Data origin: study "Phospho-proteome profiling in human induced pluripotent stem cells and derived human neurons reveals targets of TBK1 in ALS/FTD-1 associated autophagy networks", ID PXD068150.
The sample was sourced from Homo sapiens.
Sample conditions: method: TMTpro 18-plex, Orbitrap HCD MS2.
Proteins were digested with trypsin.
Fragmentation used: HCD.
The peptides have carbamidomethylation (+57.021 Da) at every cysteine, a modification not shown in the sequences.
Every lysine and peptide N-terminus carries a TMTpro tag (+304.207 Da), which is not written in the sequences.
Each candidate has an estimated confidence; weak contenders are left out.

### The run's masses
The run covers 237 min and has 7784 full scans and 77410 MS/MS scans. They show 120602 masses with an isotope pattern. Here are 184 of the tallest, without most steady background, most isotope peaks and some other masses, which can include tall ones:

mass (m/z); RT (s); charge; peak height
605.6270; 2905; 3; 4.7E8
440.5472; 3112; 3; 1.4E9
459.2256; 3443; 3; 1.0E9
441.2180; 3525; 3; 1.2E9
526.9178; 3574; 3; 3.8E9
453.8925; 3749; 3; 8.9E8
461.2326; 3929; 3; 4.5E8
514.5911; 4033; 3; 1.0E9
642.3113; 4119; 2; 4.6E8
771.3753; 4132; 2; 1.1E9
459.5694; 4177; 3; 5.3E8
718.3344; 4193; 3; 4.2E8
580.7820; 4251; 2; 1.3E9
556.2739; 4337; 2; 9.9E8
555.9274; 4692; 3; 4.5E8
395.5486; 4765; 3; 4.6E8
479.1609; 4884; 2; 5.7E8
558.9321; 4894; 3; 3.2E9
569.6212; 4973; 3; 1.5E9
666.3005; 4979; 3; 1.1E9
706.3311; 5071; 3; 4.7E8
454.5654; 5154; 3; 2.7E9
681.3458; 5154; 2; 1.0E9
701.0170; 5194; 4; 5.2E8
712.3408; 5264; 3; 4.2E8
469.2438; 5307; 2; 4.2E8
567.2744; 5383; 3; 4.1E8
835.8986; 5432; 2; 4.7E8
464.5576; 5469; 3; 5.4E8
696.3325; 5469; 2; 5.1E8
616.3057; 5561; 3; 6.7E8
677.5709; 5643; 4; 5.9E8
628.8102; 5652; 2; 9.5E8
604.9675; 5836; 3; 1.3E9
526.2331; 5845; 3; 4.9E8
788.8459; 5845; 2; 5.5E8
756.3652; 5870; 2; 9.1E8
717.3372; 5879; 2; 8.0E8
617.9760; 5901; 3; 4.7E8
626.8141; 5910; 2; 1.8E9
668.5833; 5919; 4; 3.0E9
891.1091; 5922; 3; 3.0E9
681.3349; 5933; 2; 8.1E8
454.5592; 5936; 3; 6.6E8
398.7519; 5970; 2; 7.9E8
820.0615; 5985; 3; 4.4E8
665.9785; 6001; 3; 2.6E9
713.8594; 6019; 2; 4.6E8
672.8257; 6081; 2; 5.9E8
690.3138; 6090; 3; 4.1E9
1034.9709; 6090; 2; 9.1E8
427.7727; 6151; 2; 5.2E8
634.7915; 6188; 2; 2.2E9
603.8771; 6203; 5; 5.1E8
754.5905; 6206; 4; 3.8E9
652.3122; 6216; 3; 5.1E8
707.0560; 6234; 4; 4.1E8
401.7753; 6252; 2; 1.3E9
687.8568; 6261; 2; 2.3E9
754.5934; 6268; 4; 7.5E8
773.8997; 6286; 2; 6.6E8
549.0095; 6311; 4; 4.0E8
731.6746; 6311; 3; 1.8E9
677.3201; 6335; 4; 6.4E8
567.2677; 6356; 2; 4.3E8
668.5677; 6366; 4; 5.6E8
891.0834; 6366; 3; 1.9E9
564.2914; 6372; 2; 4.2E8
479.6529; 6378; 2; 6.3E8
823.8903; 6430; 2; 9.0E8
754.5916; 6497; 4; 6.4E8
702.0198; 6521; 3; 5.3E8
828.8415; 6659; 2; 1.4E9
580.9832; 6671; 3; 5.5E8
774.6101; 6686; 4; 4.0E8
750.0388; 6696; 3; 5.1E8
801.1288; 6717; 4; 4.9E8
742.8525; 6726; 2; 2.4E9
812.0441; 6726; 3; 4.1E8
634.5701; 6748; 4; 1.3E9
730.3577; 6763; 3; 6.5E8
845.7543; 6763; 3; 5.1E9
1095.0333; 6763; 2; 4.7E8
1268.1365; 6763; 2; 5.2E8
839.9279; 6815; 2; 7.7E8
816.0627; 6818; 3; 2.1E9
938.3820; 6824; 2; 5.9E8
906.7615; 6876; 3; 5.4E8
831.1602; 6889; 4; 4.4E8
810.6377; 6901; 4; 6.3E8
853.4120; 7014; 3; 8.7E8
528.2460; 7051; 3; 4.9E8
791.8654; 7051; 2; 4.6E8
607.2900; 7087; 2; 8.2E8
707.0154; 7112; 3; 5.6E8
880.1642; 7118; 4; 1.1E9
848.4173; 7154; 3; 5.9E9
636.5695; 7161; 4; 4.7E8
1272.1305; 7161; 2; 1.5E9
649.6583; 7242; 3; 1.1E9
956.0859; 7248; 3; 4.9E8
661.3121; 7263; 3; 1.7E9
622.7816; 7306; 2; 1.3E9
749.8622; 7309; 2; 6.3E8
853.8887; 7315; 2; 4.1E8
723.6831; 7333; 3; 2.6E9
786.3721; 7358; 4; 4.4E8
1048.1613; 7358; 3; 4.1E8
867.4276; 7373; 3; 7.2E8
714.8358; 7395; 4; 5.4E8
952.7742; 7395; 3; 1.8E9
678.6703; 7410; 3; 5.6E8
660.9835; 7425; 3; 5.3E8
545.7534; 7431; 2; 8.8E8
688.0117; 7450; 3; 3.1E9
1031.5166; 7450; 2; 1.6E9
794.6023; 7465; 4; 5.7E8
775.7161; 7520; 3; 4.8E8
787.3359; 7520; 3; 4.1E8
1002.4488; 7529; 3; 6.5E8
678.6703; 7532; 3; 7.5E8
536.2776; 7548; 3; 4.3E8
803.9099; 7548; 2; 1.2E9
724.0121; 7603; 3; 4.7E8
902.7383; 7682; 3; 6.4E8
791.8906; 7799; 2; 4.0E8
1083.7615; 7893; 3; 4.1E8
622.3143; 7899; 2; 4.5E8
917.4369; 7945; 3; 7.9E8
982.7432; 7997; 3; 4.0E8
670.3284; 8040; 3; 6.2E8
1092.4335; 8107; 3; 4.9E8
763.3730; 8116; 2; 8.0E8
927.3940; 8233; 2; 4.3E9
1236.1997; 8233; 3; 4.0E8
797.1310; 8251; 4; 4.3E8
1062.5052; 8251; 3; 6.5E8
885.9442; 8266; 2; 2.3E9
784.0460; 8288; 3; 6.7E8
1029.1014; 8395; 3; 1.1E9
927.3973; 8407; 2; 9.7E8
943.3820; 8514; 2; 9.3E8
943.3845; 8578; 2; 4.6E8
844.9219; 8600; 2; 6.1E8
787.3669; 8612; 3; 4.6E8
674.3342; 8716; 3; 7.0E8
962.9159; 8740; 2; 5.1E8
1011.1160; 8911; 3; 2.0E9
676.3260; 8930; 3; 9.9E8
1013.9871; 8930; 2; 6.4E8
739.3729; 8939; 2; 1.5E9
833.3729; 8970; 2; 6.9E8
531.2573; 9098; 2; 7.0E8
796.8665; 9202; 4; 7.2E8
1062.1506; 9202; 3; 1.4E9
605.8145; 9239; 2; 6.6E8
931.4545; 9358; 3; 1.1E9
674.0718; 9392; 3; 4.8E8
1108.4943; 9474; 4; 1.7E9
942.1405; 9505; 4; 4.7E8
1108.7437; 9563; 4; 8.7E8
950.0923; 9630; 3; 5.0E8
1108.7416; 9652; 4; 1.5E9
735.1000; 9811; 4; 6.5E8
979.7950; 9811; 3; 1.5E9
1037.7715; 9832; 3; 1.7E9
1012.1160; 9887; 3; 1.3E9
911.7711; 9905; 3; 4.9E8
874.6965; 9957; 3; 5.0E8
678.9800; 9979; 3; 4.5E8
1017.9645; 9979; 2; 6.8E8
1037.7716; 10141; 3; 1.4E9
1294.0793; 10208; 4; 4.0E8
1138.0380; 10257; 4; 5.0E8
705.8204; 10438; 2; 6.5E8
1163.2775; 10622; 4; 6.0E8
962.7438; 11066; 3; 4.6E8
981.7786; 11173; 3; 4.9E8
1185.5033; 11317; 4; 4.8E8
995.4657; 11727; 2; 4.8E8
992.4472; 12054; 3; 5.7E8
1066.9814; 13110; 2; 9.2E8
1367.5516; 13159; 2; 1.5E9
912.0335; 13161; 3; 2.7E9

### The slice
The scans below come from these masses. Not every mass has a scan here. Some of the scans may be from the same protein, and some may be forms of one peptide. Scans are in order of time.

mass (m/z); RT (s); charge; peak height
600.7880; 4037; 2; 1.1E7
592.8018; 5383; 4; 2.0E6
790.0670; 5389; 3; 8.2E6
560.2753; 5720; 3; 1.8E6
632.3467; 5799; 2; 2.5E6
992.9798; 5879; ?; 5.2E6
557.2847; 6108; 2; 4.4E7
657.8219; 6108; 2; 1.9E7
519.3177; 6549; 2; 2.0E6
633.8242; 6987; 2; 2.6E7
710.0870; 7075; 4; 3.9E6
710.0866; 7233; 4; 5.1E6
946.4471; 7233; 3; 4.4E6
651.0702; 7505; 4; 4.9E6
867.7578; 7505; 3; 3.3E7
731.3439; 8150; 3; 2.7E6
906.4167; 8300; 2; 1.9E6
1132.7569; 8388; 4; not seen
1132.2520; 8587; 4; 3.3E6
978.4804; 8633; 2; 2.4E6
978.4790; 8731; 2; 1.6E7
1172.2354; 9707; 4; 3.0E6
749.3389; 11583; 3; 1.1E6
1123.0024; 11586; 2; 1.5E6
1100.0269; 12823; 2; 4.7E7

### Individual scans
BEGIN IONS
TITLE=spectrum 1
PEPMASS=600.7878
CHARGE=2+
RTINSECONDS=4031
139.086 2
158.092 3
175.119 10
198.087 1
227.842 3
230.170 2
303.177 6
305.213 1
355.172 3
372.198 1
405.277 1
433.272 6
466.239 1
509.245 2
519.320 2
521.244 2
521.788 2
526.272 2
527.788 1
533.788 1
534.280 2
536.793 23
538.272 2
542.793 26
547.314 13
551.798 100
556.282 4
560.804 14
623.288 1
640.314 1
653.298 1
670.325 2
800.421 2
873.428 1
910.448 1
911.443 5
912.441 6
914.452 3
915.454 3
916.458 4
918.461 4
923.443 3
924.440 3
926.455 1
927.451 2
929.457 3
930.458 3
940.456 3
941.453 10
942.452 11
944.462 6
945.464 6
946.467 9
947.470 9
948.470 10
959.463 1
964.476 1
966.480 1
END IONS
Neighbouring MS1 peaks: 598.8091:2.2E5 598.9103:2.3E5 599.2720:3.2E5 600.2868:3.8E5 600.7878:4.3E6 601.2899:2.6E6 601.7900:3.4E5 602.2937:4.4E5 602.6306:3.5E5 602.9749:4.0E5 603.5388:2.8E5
Labelled peaks: 175.119 y1; 303.177 y3; 433.272 b1; 547.314 b2; 158.092 y1-NH3; 372.198 y4-H3PO4; 556.282 y6-H3PO4; 670.325 y7-H3PO4; 800.421 b5-H3PO4; 405.277 a1; 519.320 a2; 551.798 p-H3PO4(2+); 305.213 tag ion
Peptide candidates:
1. QNPSS[+79.9663]GAR: 85%
2. QNPS[+79.9663]SGAR: 15%
Localization is not certain.
Protein: Junctophilin-1 (JPH1, Q9HDC5)

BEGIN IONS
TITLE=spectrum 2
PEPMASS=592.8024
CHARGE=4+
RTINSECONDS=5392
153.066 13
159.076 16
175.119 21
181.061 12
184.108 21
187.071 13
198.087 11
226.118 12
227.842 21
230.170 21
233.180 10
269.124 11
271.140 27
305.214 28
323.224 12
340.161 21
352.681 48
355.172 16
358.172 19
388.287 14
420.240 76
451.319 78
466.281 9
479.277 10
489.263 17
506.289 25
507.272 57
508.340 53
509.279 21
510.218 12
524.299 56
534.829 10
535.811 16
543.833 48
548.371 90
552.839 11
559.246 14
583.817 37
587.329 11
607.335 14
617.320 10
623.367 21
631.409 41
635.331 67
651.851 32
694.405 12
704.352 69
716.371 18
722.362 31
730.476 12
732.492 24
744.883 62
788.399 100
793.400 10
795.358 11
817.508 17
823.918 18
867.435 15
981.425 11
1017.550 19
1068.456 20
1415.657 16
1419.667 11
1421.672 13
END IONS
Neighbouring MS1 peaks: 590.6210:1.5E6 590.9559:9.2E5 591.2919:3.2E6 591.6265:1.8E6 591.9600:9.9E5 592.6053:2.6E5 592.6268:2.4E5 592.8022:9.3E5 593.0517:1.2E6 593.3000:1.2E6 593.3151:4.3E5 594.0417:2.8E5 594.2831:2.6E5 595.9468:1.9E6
Labelled peaks: 451.319 y1; 508.340 y2; 623.367 y3; 694.405 y4; 1017.550 y7; 509.279 y7(2+); 587.329 y8(2+); 651.851 y9(2+); 716.371 y10(2+); 744.883 y11(2+); 788.399 y12(2+); 823.918 y13(2+); 867.435 y14(2+); 420.240 b1; 507.272 b2; 635.331 b3; 722.362 b4; 793.400 b5; 489.263 b2-H2O; 617.320 b3-H2O; 704.352 b4-H2O; 479.277 a2; 607.335 a3; 159.076 int SA; 187.071 int GE; 510.218 int PPEAD; 305.214 tag ion
Peptide candidates:
1. DSQSASGEERPPEADGK: 99%
Protein: Protein PRRC2A (PRRC2A, P48634)

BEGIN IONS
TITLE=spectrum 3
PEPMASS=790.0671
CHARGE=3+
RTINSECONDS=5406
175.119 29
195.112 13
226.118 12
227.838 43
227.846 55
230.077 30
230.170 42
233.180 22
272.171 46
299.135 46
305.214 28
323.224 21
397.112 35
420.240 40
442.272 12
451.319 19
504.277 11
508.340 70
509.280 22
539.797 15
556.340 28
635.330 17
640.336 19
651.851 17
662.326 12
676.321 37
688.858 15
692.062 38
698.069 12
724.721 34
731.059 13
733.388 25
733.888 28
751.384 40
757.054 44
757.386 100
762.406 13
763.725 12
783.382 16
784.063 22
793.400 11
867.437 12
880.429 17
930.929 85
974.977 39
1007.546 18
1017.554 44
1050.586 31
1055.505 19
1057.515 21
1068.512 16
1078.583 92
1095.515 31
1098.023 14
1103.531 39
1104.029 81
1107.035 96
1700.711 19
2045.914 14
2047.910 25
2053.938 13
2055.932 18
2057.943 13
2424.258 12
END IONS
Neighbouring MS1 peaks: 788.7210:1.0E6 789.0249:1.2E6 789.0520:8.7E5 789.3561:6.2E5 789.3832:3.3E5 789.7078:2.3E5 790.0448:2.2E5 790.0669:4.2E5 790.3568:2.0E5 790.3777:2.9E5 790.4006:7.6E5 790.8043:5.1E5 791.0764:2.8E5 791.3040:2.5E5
Same neutral mass as scan 2, at another charge and at about the same time. Recurring here: that scan's b3, b5, y1, y2, y7, y7(2+), y9(2+) and y14(2+).
Labelled peaks: 451.319 y1; 508.340 y2; 1017.554 y7; 509.280 y7(2+); 651.851 y9(2+); 867.437 y14(2+); 974.977 y16(2+); 420.240 b1; 635.330 b3; 793.400 b5; 880.429 b6; 676.321 b10(2+); 930.929 b15(2+); 784.063 p-H2O(3+); 305.214 tag ion
Peptide candidates:
1. DSQSASGEERPPEADGK: 99%
Protein: Protein PRRC2A (PRRC2A, P48634)

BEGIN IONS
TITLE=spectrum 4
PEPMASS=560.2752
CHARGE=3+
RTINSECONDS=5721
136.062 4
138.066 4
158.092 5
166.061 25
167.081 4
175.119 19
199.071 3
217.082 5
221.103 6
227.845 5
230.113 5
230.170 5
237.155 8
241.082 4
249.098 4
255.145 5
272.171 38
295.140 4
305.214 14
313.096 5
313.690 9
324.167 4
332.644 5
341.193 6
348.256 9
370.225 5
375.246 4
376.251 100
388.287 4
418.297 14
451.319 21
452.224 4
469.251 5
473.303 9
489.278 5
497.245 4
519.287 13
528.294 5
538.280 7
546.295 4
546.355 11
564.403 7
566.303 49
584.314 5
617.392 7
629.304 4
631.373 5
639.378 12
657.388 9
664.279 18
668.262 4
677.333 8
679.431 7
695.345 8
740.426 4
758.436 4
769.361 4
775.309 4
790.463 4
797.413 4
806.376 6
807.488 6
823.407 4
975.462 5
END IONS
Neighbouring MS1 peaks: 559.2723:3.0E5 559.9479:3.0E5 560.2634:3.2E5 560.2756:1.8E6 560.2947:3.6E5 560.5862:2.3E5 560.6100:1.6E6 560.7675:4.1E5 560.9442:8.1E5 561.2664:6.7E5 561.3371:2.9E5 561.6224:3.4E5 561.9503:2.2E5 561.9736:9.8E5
Labelled peaks: 175.119 y1; 272.171 y2; 664.279 y5; 332.644 y5(2+); 376.251 b1; 473.303 b2; 657.388 b4; 758.436 b5; 158.092 y1-NH3; 255.145 y2-NH3; 341.193 y3-H3PO4; 469.251 y4-H3PO4; 566.303 y5-H3PO4; 695.345 y6-H3PO4; 775.309 y6-H2O; 823.407 y7-H3PO4; 639.378 b4-H2O; 740.426 b5-H2O; 348.256 a1; 230.113 int TQ; 305.214 tag ion
Peptide candidates:
1. APPSTQEPQS[+79.9663]PR: 99%
Protein: Neuroendocrine secretory protein 55 (GNAS, O95467)

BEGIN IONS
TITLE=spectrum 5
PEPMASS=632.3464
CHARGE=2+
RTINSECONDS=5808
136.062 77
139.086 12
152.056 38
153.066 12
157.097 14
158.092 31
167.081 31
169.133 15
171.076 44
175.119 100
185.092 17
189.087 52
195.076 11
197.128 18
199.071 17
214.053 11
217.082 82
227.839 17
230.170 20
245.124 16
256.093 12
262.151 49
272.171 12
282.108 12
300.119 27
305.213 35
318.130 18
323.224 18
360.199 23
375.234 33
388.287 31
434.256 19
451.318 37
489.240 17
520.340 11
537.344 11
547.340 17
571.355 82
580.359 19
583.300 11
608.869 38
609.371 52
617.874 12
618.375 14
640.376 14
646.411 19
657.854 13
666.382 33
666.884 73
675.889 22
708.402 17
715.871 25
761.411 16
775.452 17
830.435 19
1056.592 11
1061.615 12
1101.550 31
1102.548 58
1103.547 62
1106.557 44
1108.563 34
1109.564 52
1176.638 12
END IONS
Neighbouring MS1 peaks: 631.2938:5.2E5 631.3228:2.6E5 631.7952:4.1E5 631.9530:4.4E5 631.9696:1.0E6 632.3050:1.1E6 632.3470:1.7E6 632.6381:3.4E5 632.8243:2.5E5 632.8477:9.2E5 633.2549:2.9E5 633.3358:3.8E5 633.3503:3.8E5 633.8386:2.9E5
Labelled peaks: 175.119 y1; 360.199 y3; 489.240 y4; 245.124 y4(2+); 830.435 y7; 434.256 b1; 547.340 b2; 646.411 b3; 775.452 b4; 158.092 y1-NH3; 305.213 tag ion
Peptide candidates:
1. ELVEEQGR: 99%
Protein: DALR anticodon-binding domain-containing protein 3 (DALRD3, Q5D0E6)

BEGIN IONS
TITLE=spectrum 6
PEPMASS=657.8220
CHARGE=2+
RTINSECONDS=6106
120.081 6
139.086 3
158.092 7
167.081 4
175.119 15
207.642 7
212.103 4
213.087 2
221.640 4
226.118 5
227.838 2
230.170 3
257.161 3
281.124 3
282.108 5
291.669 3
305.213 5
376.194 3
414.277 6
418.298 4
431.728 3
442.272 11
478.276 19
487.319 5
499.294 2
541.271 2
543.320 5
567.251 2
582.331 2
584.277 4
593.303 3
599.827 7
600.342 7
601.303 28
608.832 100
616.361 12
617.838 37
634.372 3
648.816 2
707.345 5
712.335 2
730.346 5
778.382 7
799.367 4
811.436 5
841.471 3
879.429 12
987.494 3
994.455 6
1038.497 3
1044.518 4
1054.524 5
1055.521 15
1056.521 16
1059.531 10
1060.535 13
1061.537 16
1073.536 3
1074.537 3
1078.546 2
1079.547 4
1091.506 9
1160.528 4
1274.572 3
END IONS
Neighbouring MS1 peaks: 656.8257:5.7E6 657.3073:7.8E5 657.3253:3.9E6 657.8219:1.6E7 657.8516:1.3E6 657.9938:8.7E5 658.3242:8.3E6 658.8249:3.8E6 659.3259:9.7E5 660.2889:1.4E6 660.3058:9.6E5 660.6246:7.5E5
Labelled peaks: 175.119 y1; 376.194 y4; 601.303 y6; 730.346 y7; 418.298 b1; 158.092 y1-NH3; 584.277 y6-NH3; 712.335 y7-H2O; 799.367 y8-H3PO4; 487.319 b2-H3PO4; 616.361 b3-H3PO4; 841.471 b5-H3PO4; 608.832 p-H3PO4(2+); 648.816 p-H2O(2+); 305.213 tag ion
Peptide candidates:
1. LS[+79.9663]EPQGSGR: 90%
Protein: Holliday junction recognition protein (HJURP, Q8NCD3)

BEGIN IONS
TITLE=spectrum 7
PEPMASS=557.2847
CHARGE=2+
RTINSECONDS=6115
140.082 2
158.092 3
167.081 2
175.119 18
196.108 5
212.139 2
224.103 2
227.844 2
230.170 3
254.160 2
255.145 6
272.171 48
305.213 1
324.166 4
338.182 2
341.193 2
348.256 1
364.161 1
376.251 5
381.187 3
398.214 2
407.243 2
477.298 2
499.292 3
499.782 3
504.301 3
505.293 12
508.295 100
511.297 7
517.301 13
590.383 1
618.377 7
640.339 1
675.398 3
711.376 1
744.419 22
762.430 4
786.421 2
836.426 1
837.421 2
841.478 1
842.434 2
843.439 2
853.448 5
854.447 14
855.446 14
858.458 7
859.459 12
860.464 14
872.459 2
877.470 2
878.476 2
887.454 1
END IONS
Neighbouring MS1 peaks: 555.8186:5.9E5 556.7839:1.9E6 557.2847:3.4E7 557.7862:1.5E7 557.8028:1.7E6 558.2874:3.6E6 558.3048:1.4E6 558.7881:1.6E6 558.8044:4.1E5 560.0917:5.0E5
Labelled peaks: 175.119 y1; 272.171 y2; 376.251 b1; 505.293 b2; 618.377 b3; 675.398 b4; 158.092 y1-NH3; 254.160 y2-H2O; 255.145 y2-NH3; 341.193 y3-H3PO4; 398.214 y4-H3PO4; 511.297 y5-H3PO4; 640.339 y6-H3PO4; 744.419 b5-H3PO4; 841.478 b6-H3PO4; 348.256 a1; 477.298 a2; 590.383 a3; 508.295 p-H3PO4(2+); 305.213 tag ion
Peptide candidates:
1. AELGS[+79.9663]PR: 99%
Protein: Pleckstrin homology domain-containing family G member 4B (PLEKHG4B, Q96PX9)

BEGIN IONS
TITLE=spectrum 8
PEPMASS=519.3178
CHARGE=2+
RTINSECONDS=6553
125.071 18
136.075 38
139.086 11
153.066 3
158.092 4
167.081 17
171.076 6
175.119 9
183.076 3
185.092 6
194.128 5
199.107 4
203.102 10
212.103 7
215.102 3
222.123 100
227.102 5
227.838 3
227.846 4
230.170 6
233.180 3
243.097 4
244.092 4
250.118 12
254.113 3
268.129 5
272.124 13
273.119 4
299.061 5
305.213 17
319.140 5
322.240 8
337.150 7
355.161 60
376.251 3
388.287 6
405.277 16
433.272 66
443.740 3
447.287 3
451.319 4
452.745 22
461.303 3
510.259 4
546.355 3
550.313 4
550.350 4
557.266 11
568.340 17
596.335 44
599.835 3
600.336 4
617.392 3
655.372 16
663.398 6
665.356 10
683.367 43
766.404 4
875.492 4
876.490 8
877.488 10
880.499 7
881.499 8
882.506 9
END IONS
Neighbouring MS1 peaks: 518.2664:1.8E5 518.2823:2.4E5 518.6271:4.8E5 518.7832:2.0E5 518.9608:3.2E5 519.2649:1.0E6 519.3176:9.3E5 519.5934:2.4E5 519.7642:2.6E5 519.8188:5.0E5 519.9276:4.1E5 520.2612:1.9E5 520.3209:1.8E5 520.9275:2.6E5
Labelled peaks: 175.119 y1; 376.251 b1; 550.313 b3; 663.398 b4; 158.092 y1-NH3; 305.213 tag ion
Peptide candidates:
1. ASSLLSR: 40%
Protein: Protein PRRC2A (PRRC2A, P48634), if the peptide is right

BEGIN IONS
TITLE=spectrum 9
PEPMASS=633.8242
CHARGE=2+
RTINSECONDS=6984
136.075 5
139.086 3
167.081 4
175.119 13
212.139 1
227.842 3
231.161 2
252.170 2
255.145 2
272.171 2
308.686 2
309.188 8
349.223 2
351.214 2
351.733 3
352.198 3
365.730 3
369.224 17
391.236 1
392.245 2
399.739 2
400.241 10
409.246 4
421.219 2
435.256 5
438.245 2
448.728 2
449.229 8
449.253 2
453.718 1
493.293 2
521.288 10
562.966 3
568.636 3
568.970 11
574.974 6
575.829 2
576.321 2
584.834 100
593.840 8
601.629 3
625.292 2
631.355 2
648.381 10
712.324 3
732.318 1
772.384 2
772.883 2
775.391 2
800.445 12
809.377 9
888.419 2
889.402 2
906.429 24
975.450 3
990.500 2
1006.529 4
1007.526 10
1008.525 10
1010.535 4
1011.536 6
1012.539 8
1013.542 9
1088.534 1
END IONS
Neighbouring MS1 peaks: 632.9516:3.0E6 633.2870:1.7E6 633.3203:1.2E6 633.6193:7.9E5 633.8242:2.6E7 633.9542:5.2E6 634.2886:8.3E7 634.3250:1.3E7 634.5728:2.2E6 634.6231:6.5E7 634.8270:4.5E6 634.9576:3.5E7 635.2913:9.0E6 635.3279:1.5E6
Labelled peaks: 175.119 y1; 272.171 y2; 369.224 y3; 392.245 b1; 521.288 b2; 255.145 y2-NH3; 351.214 y3-H2O; 352.198 y3-NH3; 438.245 y4-H3PO4; 648.381 y6-H3PO4; 800.445 b5-H3PO4; 493.293 a2; 584.834 p-H3PO4(2+)
Peptide candidates:
1. SEPIS[+79.9663]PPR: 99%
Protein: Myocyte-specific enhancer factor 2A (MEF2A, Q02078)

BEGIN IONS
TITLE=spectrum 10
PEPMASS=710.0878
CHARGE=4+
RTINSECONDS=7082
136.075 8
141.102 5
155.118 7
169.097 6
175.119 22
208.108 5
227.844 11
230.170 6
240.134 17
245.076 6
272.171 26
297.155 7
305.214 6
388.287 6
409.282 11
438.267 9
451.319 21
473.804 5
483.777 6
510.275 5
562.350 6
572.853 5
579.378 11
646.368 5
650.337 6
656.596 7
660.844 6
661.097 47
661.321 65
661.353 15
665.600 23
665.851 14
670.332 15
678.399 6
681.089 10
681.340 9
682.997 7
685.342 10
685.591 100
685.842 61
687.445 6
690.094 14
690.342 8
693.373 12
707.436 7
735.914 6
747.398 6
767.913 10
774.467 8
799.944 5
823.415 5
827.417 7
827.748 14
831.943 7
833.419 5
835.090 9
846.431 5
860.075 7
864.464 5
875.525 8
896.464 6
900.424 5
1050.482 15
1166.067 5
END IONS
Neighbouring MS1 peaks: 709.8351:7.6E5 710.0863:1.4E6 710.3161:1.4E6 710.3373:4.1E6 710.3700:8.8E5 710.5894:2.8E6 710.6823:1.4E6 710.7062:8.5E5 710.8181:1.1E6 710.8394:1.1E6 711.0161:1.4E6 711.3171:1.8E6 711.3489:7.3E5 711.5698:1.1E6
Labelled peaks: 175.119 y1; 409.282 y4(2+); 473.804 y5(2+); 693.373 b4; 687.445 y3-NH3; 747.398 y10-H3PO4(2+); 510.275 b7-H3PO4(2+); 685.591 p-H3PO4(4+); 136.075 immonium Y; 305.214 tag ion; 685.842 p-H3PO4(4+)+i
Peptide candidates:
1. TASETRS[+79.9663]EGS[+79.9663]EYEEIPKR: 50%
2. TASET[+79.9663]RSEGS[+79.9663]EYEEIPKR: 20%
3. TASETRS[+79.9663]EGSEY[+79.9663]EEIPKR: 5%
Localization is not certain.
Protein: Protein PRRC2A (PRRC2A, P48634), if the peptide is right

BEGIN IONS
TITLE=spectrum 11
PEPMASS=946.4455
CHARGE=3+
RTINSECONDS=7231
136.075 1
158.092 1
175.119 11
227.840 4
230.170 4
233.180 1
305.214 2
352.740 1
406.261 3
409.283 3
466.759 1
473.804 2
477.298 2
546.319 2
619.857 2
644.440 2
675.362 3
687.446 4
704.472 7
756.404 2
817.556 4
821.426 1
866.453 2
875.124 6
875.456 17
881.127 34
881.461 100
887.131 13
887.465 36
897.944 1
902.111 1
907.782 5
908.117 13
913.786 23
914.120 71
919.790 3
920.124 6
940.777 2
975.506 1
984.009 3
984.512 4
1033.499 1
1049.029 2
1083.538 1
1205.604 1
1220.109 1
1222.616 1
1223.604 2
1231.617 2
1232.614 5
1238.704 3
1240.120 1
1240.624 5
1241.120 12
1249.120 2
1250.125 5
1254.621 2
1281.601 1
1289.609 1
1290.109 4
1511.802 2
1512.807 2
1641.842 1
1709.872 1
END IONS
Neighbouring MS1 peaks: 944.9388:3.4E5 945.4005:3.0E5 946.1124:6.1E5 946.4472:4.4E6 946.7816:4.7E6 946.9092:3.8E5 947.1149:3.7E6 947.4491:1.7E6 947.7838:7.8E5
Labelled peaks: 175.119 y1; 704.472 y3; 352.740 y3(2+); 817.556 y4; 409.283 y4(2+); 473.804 y5(2+); 1238.704 y7; 619.857 y7(2+); 1511.802 y10; 756.404 y10(2+); 406.261 b1; 477.298 b2; 158.092 y1-NH3; 687.446 y3-NH3; 1709.872 y12-H3PO4; 984.009 y14-H3PO4(2+); 546.319 b3-H3PO4; 675.362 b4-H3PO4; 466.759 b6-H3PO4(2+); 913.786 p-H3PO4(3+); 940.777 p-NH3(3+); 136.075 immonium Y; 305.214 tag ion; 914.120 p-H3PO4(3+)+i; 984.512 y14-H3PO4(2+)+i; 1512.807 y10+i
Peptide candidates:
1. TAS[+79.9663]ETRS[+79.9663]EGSEYEEIPKR: 85%
2. TAS[+79.9663]ETRSEGS[+79.9663]EYEEIPKR: 10%
Localization is not certain.
Protein: Protein PRRC2A (PRRC2A, P48634)

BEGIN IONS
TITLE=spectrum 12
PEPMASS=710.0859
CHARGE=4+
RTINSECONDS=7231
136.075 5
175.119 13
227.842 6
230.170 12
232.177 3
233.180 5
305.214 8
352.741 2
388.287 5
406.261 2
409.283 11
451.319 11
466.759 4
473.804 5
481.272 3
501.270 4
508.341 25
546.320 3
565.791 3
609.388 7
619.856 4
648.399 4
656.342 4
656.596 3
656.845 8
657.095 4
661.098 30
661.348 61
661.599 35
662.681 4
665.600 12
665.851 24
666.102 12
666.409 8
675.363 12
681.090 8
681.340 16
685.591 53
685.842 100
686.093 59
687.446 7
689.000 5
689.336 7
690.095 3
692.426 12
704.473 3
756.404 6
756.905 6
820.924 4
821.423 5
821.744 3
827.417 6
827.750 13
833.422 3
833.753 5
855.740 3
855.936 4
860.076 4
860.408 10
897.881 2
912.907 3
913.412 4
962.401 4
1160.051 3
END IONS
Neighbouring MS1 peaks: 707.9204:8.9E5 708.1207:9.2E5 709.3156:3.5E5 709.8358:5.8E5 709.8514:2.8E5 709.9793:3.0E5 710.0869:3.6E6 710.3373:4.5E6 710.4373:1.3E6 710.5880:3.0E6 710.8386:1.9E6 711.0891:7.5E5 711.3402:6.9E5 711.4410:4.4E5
Same neutral mass as scan 11, at another charge and at about the same time. The peaks in common include scan 11's b1, y1, y3, y3(2+), y4(2+), y5(2+), y7(2+) and y10(2+).
Labelled peaks: 175.119 y1; 704.473 y3; 352.741 y3(2+); 409.283 y4(2+); 473.804 y5(2+); 619.856 y7(2+); 756.404 y10(2+); 820.924 y11(2+); 689.000 y14(3+); 406.261 b1; 687.446 y3-NH3; 546.320 b3-H3PO4; 675.363 b4-H3PO4; 466.759 b6-H3PO4(2+); 685.591 p-H3PO4(4+); 136.075 immonium Y; 305.214 tag ion; 685.842 p-H3PO4(4+)+i; 686.093 p-H3PO4(4+)+2i; 689.336 y14(3+)+i; 756.905 y10(2+)+i; 821.423 y11(2+)+i
Peptide candidates:
1. TAS[+79.9663]ETRS[+79.9663]EGSEYEEIPKR: 70%
2. TASET[+79.9663]RS[+79.9663]EGSEYEEIPKR: 15%
3. TAS[+79.9663]ET[+79.9663]RSEGSEYEEIPKR: 5%
4. T[+79.9663]ASETRS[+79.9663]EGSEYEEIPKR: 5%
Localization is not certain.
Protein: Protein PRRC2A (PRRC2A, P48634)

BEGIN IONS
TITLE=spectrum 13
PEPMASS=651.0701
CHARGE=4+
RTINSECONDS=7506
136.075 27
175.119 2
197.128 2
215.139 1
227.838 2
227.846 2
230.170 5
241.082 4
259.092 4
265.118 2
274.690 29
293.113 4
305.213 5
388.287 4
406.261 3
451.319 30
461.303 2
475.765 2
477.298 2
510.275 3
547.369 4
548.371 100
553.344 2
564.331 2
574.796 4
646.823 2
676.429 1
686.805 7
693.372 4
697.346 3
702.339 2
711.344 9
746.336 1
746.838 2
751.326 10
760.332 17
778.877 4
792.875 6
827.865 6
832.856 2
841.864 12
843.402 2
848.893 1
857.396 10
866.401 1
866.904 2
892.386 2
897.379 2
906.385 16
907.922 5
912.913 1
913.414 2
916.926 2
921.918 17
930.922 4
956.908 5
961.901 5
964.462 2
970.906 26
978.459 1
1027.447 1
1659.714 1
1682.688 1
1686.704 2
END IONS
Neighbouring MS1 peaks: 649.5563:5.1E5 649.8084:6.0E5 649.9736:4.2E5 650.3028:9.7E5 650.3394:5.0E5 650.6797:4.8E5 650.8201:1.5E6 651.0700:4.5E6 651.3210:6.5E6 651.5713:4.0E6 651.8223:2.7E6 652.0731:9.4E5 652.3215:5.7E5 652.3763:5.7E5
Labelled peaks: 451.319 y1; 548.371 y2; 274.690 y2(2+); 406.261 b1; 477.298 b2; 564.331 b3; 693.372 b4; 475.765 b6(2+); 760.332 b11(2+); 841.864 b12(2+); 906.385 b13(2+); 970.906 b14(2+); 1027.447 b15(2+); 510.275 b7-H3PO4(2+); 574.796 b8-H3PO4(2+); 686.805 b10-H2O(2+); 711.344 b11-H3PO4(2+); 751.326 b11-H2O(2+); 792.875 b12-H3PO4(2+); 832.856 b12-H2O(2+); 857.396 b13-H3PO4(2+); 897.379 b13-H2O(2+); 921.918 b14-H3PO4(2+); 961.901 b14-H2O(2+); 978.459 b15-H3PO4(2+); 241.082 int EE-H2O; 259.092 int EE; 265.118 int EY-CO; 293.113 int EY; 136.075 immonium Y; 305.213 tag ion
Peptide candidates:
1. TASETRS[+79.9663]EGSEYEEIPK: 95%
Protein: Protein PRRC2A (PRRC2A, P48634)

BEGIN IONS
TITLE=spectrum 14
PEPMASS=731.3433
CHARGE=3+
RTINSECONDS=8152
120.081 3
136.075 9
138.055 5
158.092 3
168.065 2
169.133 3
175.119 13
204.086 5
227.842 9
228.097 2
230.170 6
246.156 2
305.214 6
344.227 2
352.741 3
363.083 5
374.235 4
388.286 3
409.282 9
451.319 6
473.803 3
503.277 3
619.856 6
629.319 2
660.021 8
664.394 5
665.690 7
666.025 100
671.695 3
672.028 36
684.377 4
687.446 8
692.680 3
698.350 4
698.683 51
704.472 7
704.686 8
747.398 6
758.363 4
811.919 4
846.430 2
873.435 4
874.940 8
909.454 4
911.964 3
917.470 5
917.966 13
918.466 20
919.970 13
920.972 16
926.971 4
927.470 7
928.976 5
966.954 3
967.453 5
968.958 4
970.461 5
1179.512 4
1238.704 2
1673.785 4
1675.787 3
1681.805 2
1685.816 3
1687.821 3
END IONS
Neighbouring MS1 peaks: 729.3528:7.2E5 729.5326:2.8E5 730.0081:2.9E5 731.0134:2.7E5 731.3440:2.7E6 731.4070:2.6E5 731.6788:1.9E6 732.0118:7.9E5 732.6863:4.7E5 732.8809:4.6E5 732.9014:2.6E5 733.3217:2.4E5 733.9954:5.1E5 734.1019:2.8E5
Labelled peaks: 175.119 y1; 704.472 y3; 352.741 y3(2+); 409.282 y4(2+); 473.803 y5(2+); 1238.704 y7; 619.856 y7(2+); 684.377 y8(2+); 158.092 y1-NH3; 687.446 y3-NH3; 344.227 y3-NH3(2+); 747.398 y10-H3PO4(2+); 811.919 y11-H3PO4(2+); 503.277 b2-H3PO4; 698.683 p-H3PO4(3+); 136.075 immonium Y; 305.214 tag ion
Peptide candidates:
1. S[+79.9663]EGS[+79.9663]EYEEIPKR: 50%
2. S[+79.9663]EGS[+79.9663]EYEELPKR: 50%
Leucine and isoleucine cannot be told apart here.
Protein: Protein PRRC2A (PRRC2A, P48634) (or a close relative)

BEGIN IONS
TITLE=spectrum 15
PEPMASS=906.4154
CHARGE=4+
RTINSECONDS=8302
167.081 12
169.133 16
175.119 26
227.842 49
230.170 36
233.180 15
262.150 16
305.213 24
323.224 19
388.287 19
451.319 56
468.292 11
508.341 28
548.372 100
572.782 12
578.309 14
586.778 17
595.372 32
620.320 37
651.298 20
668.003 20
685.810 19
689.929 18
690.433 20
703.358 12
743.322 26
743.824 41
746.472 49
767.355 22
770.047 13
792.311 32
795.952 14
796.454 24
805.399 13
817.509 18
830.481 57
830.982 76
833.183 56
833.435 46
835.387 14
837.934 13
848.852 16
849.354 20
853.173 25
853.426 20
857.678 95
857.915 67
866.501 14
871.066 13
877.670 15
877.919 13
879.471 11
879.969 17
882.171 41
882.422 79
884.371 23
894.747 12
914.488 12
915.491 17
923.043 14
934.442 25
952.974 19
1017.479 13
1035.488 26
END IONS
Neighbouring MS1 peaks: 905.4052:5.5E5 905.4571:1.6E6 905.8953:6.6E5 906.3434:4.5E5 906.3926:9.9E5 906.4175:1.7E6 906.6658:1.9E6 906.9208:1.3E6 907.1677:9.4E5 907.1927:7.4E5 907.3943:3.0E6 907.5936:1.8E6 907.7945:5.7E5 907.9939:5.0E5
Labelled peaks: 451.319 y1; 548.372 y2; 746.472 y4; 817.509 y5; 689.929 y7(2+); 879.471 y10(2+); 578.309 b3; 830.481 y10-H3PO4(2+); 805.399 b6-H3PO4; 934.442 b7-H3PO4; 1035.488 b8-H3PO4; 586.778 b9-H3PO4(2+); 651.298 b10-H3PO4(2+); 792.311 b12-H3PO4(2+); 848.852 b13-H3PO4(2+); 884.371 b14-H3PO4(2+); 305.213 tag ion; 690.433 y7(2+)+i; 830.982 y10-H3PO4(2+)+i; 849.354 b13-H3PO4(2+)+i; 879.969 y10(2+)+i
Peptide candidates:
1. GSET[+79.9663]GSETHES[+79.9663]DLAPS[+79.9663]DKEAPTPK: 55%
2. GSETGS[+79.9663]ETHES[+79.9663]DLAPS[+79.9663]DKEAPTPK: 35%
Localization is not certain.
Protein: Protein PRRC2A (PRRC2A, P48634)

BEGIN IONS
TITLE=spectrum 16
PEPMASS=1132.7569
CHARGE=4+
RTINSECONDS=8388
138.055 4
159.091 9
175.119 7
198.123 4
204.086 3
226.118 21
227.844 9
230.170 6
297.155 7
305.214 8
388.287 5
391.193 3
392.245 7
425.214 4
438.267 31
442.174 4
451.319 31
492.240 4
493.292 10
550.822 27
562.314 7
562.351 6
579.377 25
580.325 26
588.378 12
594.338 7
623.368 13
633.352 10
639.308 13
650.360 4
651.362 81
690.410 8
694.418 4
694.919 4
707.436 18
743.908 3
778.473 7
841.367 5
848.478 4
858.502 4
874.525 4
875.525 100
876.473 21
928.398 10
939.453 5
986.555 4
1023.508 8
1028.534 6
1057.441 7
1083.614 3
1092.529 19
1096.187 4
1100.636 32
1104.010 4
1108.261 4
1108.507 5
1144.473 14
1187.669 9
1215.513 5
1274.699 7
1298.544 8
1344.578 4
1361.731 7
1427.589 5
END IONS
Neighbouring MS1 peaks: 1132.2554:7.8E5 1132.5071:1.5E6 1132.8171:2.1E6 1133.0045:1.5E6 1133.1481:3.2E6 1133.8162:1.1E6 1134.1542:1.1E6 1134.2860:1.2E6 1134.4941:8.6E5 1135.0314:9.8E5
Labelled peaks: 175.119 y1; 391.193 y3; 492.240 y4; 639.308 y5; 841.367 y7; 928.398 y8; 1057.441 y9; 1144.473 y10; 1215.513 y11; 1298.544 y12-H3PO4; 1427.589 y13-H3PO4; 588.378 b6-H3PO4(2+); 694.418 b8-H3PO4(2+); 159.091 immonium W; 305.214 tag ion; 694.919 b8-H3PO4(2+)+i
Peptide candidates:
1. RAAAKS[+79.9663]PDLSNQNSDQANEEWET[+79.9663]ASESSDFTSER selected as M+2: 65%
2. RAAAKS[+79.9663]PDLSNQNS[+79.9663]DQANEEWETASESSDFTSER selected as M+2: 10%
3. RAAAKS[+79.9663]PDLS[+79.9663]NQNSDQANEEWETASESSDFTSER selected as M+2: 10%
Localization is not certain.
Protein: Protein PRRC2A (PRRC2A, P48634)

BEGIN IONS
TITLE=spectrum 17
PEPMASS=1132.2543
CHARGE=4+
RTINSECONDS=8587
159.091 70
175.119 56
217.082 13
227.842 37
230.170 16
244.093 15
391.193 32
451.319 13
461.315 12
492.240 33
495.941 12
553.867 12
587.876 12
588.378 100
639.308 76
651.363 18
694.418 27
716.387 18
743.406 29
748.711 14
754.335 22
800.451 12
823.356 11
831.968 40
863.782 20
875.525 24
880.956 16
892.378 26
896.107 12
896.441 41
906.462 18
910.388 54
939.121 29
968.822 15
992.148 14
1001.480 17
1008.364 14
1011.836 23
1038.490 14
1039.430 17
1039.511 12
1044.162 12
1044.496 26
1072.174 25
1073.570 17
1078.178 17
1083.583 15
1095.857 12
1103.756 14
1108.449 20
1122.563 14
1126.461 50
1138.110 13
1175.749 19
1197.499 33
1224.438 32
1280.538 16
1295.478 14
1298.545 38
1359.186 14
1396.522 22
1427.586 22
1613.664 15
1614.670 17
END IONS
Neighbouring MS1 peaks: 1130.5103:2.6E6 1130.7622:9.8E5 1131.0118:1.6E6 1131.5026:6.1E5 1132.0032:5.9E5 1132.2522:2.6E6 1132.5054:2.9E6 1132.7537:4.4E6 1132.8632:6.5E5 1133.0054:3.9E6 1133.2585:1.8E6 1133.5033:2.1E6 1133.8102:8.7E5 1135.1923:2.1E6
Labelled peaks: 175.119 y1; 391.193 y3; 492.240 y4; 639.308 y5; 754.335 y6; 1008.364 y8; 1224.438 y10; 1295.478 y11; 1396.522 y12; 461.315 b1; 553.867 b5(2+); 743.406 b8(2+); 495.941 b8(3+); 1122.563 b15(2+); 748.711 b15(3+); 896.107 b19(3+); 939.121 b20(3+); 1044.162 b22(3+); 823.356 y7-H3PO4; 910.388 y8-H3PO4; 1039.430 y9-H3PO4; 1126.461 y10-H3PO4; 1197.499 y11-H3PO4; 1298.545 y12-H3PO4; 1427.586 y13-H3PO4; 1613.664 y14-H3PO4; 1175.749 b6-H3PO4; 588.378 b6-H3PO4(2+); 694.418 b8-H3PO4(2+); 1073.570 b15-H3PO4(2+); 1359.186 b20-H3PO4(2+); 217.082 int SE; 244.093 int DQ; 159.091 immonium W; 1044.496 b22(3+)+i; 1614.670 y14-H3PO4+i
Peptide candidates:
1. RAAAKS[+79.9663]PDLSNQNSDQANEEWETASESS[+79.9663]DFTSER: 90%
2. RAAAKS[+79.9663]PDLSNQNSDQANEEWETASES[+79.9663]SDFTSER: 10%
Localization is not certain.
Protein: Protein PRRC2A (PRRC2A, P48634)

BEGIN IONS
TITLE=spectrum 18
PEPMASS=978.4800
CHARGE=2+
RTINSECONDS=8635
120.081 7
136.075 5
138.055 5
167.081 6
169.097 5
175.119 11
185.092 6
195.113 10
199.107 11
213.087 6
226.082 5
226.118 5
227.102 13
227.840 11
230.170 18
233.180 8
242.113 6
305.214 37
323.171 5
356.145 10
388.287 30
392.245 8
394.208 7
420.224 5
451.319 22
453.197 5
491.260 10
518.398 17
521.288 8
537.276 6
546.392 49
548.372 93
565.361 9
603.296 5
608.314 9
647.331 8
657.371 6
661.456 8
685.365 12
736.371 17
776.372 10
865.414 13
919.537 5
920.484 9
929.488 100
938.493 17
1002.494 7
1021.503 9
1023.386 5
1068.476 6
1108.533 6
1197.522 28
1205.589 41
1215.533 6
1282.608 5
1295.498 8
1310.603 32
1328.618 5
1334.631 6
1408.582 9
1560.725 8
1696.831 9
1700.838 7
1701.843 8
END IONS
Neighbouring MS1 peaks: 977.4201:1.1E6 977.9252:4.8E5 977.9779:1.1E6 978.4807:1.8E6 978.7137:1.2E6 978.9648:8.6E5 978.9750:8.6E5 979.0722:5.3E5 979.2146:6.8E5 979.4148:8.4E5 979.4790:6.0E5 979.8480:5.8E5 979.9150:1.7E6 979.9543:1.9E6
Labelled peaks: 451.319 y1; 548.372 y2; 661.456 y3; 919.537 y5; 392.245 b1; 521.288 b2; 1295.498 b8; 1408.582 b9; 647.331 b4-H3PO4; 776.372 b5-H3PO4; 1068.476 b7-H3PO4; 1197.522 b8-H3PO4; 1310.603 b9-H3PO4; 929.488 p-H3PO4(2+); 136.075 immonium Y; 305.214 tag ion
Peptide candidates:
1. SEGS[+79.9663]EYEEIPK: 50%
2. SEGS[+79.9663]EYEELPK: 50%
Leucine and isoleucine cannot be told apart here.
Protein: Protein PRRC2A (PRRC2A, P48634) (or a close relative)

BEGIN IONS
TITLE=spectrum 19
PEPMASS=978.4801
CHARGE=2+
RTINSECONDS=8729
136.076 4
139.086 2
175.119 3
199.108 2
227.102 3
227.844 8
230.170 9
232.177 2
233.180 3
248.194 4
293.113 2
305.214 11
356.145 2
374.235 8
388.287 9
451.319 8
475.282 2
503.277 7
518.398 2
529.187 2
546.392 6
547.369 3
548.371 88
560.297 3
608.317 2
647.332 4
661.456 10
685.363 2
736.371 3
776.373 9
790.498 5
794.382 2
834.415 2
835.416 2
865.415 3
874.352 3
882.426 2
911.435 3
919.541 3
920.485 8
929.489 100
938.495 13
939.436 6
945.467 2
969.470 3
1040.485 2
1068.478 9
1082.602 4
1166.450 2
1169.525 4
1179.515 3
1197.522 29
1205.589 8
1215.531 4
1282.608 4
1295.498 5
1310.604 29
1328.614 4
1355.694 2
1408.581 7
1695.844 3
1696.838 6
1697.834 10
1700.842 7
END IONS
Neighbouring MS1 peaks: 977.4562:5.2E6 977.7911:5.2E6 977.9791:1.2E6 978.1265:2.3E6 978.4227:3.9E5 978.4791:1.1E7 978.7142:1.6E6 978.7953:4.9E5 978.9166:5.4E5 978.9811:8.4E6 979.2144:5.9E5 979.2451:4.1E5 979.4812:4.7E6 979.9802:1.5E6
Labelled peaks: 451.319 y1; 548.371 y2; 661.456 y3; 790.498 y4; 919.541 y5; 1082.602 y6; 1355.694 y9; 874.352 b5; 1166.450 b7; 1295.498 b8; 1408.581 b9; 503.277 b2-H3PO4; 560.297 b3-H3PO4; 647.332 b4-H3PO4; 776.373 b5-H3PO4; 939.436 b6-H3PO4; 1068.478 b7-H3PO4; 1197.522 b8-H3PO4; 1310.604 b9-H3PO4; 929.489 p-H3PO4(2+); 969.470 p-H2O(2+); 293.113 int EY; 136.076 immonium Y; 305.214 tag ion
Peptide candidates:
1. S[+79.9663]EGSEYEEIPK: 50%
2. S[+79.9663]EGSEYEELPK: 50%
Leucine and isoleucine cannot be told apart here.
Protein: Protein PRRC2A (PRRC2A, P48634) (or a close relative)

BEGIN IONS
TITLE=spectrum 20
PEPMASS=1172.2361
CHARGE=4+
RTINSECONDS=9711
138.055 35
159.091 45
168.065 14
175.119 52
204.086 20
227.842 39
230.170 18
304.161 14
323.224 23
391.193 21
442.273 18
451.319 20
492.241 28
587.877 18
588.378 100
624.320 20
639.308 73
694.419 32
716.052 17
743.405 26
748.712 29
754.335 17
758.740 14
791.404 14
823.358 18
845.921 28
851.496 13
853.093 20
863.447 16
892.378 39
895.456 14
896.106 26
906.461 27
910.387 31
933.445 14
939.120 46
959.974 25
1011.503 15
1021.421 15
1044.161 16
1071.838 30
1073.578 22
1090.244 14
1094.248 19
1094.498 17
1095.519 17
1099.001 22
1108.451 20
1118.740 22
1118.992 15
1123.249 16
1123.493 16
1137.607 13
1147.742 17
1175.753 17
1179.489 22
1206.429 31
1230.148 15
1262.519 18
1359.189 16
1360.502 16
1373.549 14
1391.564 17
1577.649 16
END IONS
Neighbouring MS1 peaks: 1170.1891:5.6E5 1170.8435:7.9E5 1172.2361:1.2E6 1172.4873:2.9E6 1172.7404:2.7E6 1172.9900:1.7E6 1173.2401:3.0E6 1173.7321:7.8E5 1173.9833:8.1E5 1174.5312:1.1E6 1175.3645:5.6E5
Relative to scan 17, the neutral mass is about 159.93 Da heavier. The peaks in common include scan 17's b19(3+), b20(3+), b22(3+), y1, y3, y4, y5 and y6.
Labelled peaks: 175.119 y1; 304.161 y2; 391.193 y3; 492.241 y4; 639.308 y5; 754.335 y6; 743.405 b8(2+); 748.712 b15(3+); 791.404 b16(3+); 853.093 b18(3+); 896.106 b19(3+); 939.120 b20(3+); 1044.161 b22(3+); 823.358 y7-H3PO4; 910.387 y8-H3PO4; 1206.429 y10-H3PO4; 1175.753 b6-H3PO4; 588.378 b6-H3PO4(2+); 694.419 b8-H3PO4(2+); 851.496 b11-H3PO4(2+); 1073.578 b15-H3PO4(2+); 1137.607 b16-H3PO4(2+); 1230.148 b18-H3PO4(2+); 1359.189 b20-H3PO4(2+); 1147.742 p-H3PO4(4+); 159.091 immonium W
Peptide candidates:
1. RAAAKS[+79.9663]PDLSNQNSDQANEEWET[+79.9663]AS[+79.9663]ESS[+79.9663]DFTSER: 75%
2. RAAAKS[+79.9663]PDLSNQNSDQANEEWET[+79.9663]ASES[+79.9663]S[+79.9663]DFTSER: 10%
3. RAAAKS[+79.9663]PDLSNQNSDQANEEWET[+79.9663]AS[+79.9663]ES[+79.9663]SDFTSER: 10%
Localization is not certain.
Protein: Protein PRRC2A (PRRC2A, P48634)

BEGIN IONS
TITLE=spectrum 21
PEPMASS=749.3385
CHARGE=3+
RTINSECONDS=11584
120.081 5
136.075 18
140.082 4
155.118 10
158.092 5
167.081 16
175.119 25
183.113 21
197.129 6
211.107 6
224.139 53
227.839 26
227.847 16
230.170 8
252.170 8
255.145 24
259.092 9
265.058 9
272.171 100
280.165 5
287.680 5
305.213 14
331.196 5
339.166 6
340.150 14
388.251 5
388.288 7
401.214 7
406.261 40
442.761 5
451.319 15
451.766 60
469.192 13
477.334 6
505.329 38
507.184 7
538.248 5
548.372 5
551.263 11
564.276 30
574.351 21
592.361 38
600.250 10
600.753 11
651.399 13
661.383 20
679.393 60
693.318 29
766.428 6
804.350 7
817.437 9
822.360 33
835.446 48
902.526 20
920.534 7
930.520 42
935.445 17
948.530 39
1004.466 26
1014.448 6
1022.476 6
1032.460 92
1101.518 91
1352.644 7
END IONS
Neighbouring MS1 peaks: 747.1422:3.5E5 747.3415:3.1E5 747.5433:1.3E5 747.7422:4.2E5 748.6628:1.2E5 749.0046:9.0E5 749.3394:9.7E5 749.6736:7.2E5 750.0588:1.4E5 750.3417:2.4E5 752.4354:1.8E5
Labelled peaks: 175.119 y1; 272.171 y2; 401.214 y3; 564.276 y4; 693.318 y5; 822.360 y6; 935.445 y7; 600.250 y9(2+); 406.261 b1; 505.329 b2; 592.361 b3; 679.393 b4; 766.428 b5; 158.092 y1-NH3; 255.145 y2-NH3; 804.350 y6-H2O; 1004.466 y8-H3PO4; 1101.518 y9-H3PO4; 551.263 y9-H3PO4(2+); 574.351 b3-H2O; 661.383 b4-H2O; 835.446 b6-H3PO4; 948.530 b7-H3PO4; 477.334 a2; 651.399 a4; 259.092 int EE; 265.058 int PS[+79.9663]; 507.184 int PS[+79.9663]LE; 136.075 immonium Y; 305.213 tag ion; 600.753 y9(2+)+i
Peptide candidates:
1. TVSSSS[+79.9663]LPS[+79.9663]LEEYEPR selected as M+1: 90%
2. TVSSS[+79.9663]SLPS[+79.9663]LEEYEPR selected as M+1: 5%
Localization is not certain.
Protein: Probable helicase with zinc finger domain (HELZ, P42694)

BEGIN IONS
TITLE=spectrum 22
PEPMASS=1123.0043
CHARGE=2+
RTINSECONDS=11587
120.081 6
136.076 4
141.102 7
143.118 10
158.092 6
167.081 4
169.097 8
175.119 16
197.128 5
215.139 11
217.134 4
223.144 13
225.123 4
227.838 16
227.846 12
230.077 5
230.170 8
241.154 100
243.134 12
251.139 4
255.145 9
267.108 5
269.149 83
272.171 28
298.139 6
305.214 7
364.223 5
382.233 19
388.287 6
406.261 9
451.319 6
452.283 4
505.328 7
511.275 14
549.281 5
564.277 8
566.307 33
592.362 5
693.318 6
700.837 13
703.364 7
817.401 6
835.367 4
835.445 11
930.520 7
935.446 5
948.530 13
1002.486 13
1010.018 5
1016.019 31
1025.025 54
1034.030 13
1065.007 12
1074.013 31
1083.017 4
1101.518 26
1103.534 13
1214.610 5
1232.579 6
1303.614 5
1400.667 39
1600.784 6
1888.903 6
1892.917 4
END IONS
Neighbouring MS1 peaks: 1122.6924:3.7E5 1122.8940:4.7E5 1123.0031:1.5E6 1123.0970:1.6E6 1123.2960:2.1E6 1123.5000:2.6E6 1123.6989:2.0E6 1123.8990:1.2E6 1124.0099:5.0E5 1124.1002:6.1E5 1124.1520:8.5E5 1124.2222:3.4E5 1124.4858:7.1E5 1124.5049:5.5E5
Labelled peaks: 175.119 y1; 272.171 y2; 564.277 y4; 693.318 y5; 935.446 y7; 406.261 b1; 505.328 b2; 592.362 b3; 158.092 y1-NH3; 255.145 y2-NH3; 1101.518 y9-H3PO4; 1214.610 y10-H3PO4; 835.445 b6-H3PO4; 948.530 b7-H3PO4; 1074.013 p-H3PO4(2+); 136.076 immonium Y; 305.214 tag ion
Peptide candidates:
1. TVSS[+79.9663]SSLPS[+79.9663]LEEYEPR: 40%
2. TVSSSS[+79.9663]LPS[+79.9663]LEEYEPR: 30%
3. TVSSS[+79.9663]SLPS[+79.9663]LEEYEPR: 25%
Localization is not certain.
Protein: Probable helicase with zinc finger domain (HELZ, P42694)

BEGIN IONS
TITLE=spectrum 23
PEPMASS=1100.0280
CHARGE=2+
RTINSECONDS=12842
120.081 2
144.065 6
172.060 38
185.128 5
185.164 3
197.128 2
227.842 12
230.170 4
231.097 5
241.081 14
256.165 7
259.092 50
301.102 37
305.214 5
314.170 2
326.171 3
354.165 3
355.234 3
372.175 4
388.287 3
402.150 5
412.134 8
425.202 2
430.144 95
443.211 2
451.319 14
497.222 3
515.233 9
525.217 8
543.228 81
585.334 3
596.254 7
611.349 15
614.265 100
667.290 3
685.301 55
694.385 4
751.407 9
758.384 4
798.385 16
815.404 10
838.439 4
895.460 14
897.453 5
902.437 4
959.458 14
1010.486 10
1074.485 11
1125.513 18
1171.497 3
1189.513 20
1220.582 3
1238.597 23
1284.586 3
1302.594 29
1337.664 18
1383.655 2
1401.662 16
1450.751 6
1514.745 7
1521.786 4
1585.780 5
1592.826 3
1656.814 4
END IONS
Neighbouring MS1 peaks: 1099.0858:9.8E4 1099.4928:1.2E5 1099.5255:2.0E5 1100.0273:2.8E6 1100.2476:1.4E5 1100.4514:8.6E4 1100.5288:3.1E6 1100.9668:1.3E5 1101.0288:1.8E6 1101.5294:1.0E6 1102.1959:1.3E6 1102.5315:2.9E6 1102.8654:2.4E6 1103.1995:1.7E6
Labelled peaks: nothing assigned
Peptide candidates: unassigned

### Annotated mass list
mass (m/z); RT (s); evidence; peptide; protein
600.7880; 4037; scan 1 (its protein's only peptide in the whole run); QNPSS[+79.9663]GAR (site uncertain); JPH1 (rests on one peptide)
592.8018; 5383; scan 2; DSQSASGEERPPEADGK; PRRC2A
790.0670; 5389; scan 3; DSQSASGEERPPEADGK; PRRC2A
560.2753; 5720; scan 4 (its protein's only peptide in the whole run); APPSTQEPQS[+79.9663]PR; GNAS (rests on one peptide)
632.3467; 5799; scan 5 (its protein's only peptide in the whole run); ELVEEQGR; DALRD3 (rests on one peptide)
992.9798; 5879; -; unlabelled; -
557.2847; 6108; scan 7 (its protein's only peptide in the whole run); AELGS[+79.9663]PR; PLEKHG4B (rests on one peptide)
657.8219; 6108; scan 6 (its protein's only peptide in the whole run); LS[+79.9663]EPQGSGR; HJURP (rests on one peptide)
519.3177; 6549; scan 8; ASSLLSR (only a guess); PRRC2A, if the peptide is right
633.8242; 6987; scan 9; SEPIS[+79.9663]PPR; MEF2A
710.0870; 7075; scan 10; TASETRS[+79.9663]EGS[+79.9663]EYEEIPKR (only a guess); PRRC2A, if the peptide is right
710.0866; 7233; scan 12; TAS[+79.9663]ETRS[+79.9663]EGSEYEEIPKR (site uncertain); PRRC2A
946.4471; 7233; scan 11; TAS[+79.9663]ETRS[+79.9663]EGSEYEEIPKR (site uncertain); PRRC2A
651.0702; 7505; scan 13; TASETRS[+79.9663]EGSEYEEIPK; PRRC2A
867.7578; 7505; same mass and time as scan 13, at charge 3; TASETRS[+79.9663]EGSEYEEIPK; PRRC2A
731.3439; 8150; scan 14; S[+79.9663]EGS[+79.9663]EYEEIPKR (I or L uncertain); PRRC2A (or a close relative)
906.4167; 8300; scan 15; GSET[+79.9663]GSETHES[+79.9663]DLAPS[+79.9663]DKEAPTPK (site uncertain); PRRC2A
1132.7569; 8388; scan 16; RAAAKS[+79.9663]PDLSNQNSDQANEEWET[+79.9663]ASESSDFTSER selected as M+2 (site uncertain); PRRC2A
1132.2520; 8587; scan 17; RAAAKS[+79.9663]PDLSNQNSDQANEEWETASESS[+79.9663]DFTSER (site uncertain); PRRC2A
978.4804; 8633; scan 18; SEGS[+79.9663]EYEEIPK (I or L uncertain); PRRC2A (or a close relative)
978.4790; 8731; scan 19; S[+79.9663]EGSEYEEIPK (I or L uncertain); PRRC2A (or a close relative)
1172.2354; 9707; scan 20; RAAAKS[+79.9663]PDLSNQNSDQANEEWET[+79.9663]AS[+79.9663]ESS[+79.9663]DFTSER (site uncertain); PRRC2A
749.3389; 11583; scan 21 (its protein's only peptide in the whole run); TVSSSS[+79.9663]LPS[+79.9663]LEEYEPR selected as M+1 (site uncertain); HELZ (rests on one peptide)
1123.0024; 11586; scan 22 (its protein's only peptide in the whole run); TVSS[+79.9663]SSLPS[+79.9663]LEEYEPR (site uncertain); HELZ (rests on one peptide)
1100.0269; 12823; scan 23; unlabelled; -

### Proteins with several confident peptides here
- Scans 2, 3, 11, 12, 13, 14, 15, 16, 17, 18, 19 and 20: 7 peptides of Protein PRRC2A (PRRC2A, P48634). These scans cover residues 360-376, 1083-1100, 1105-1128 and 1301-1334 of its 2157 residues. 2 of the peptides could also come from a close relative. Scans 8 and 10 may belong here too.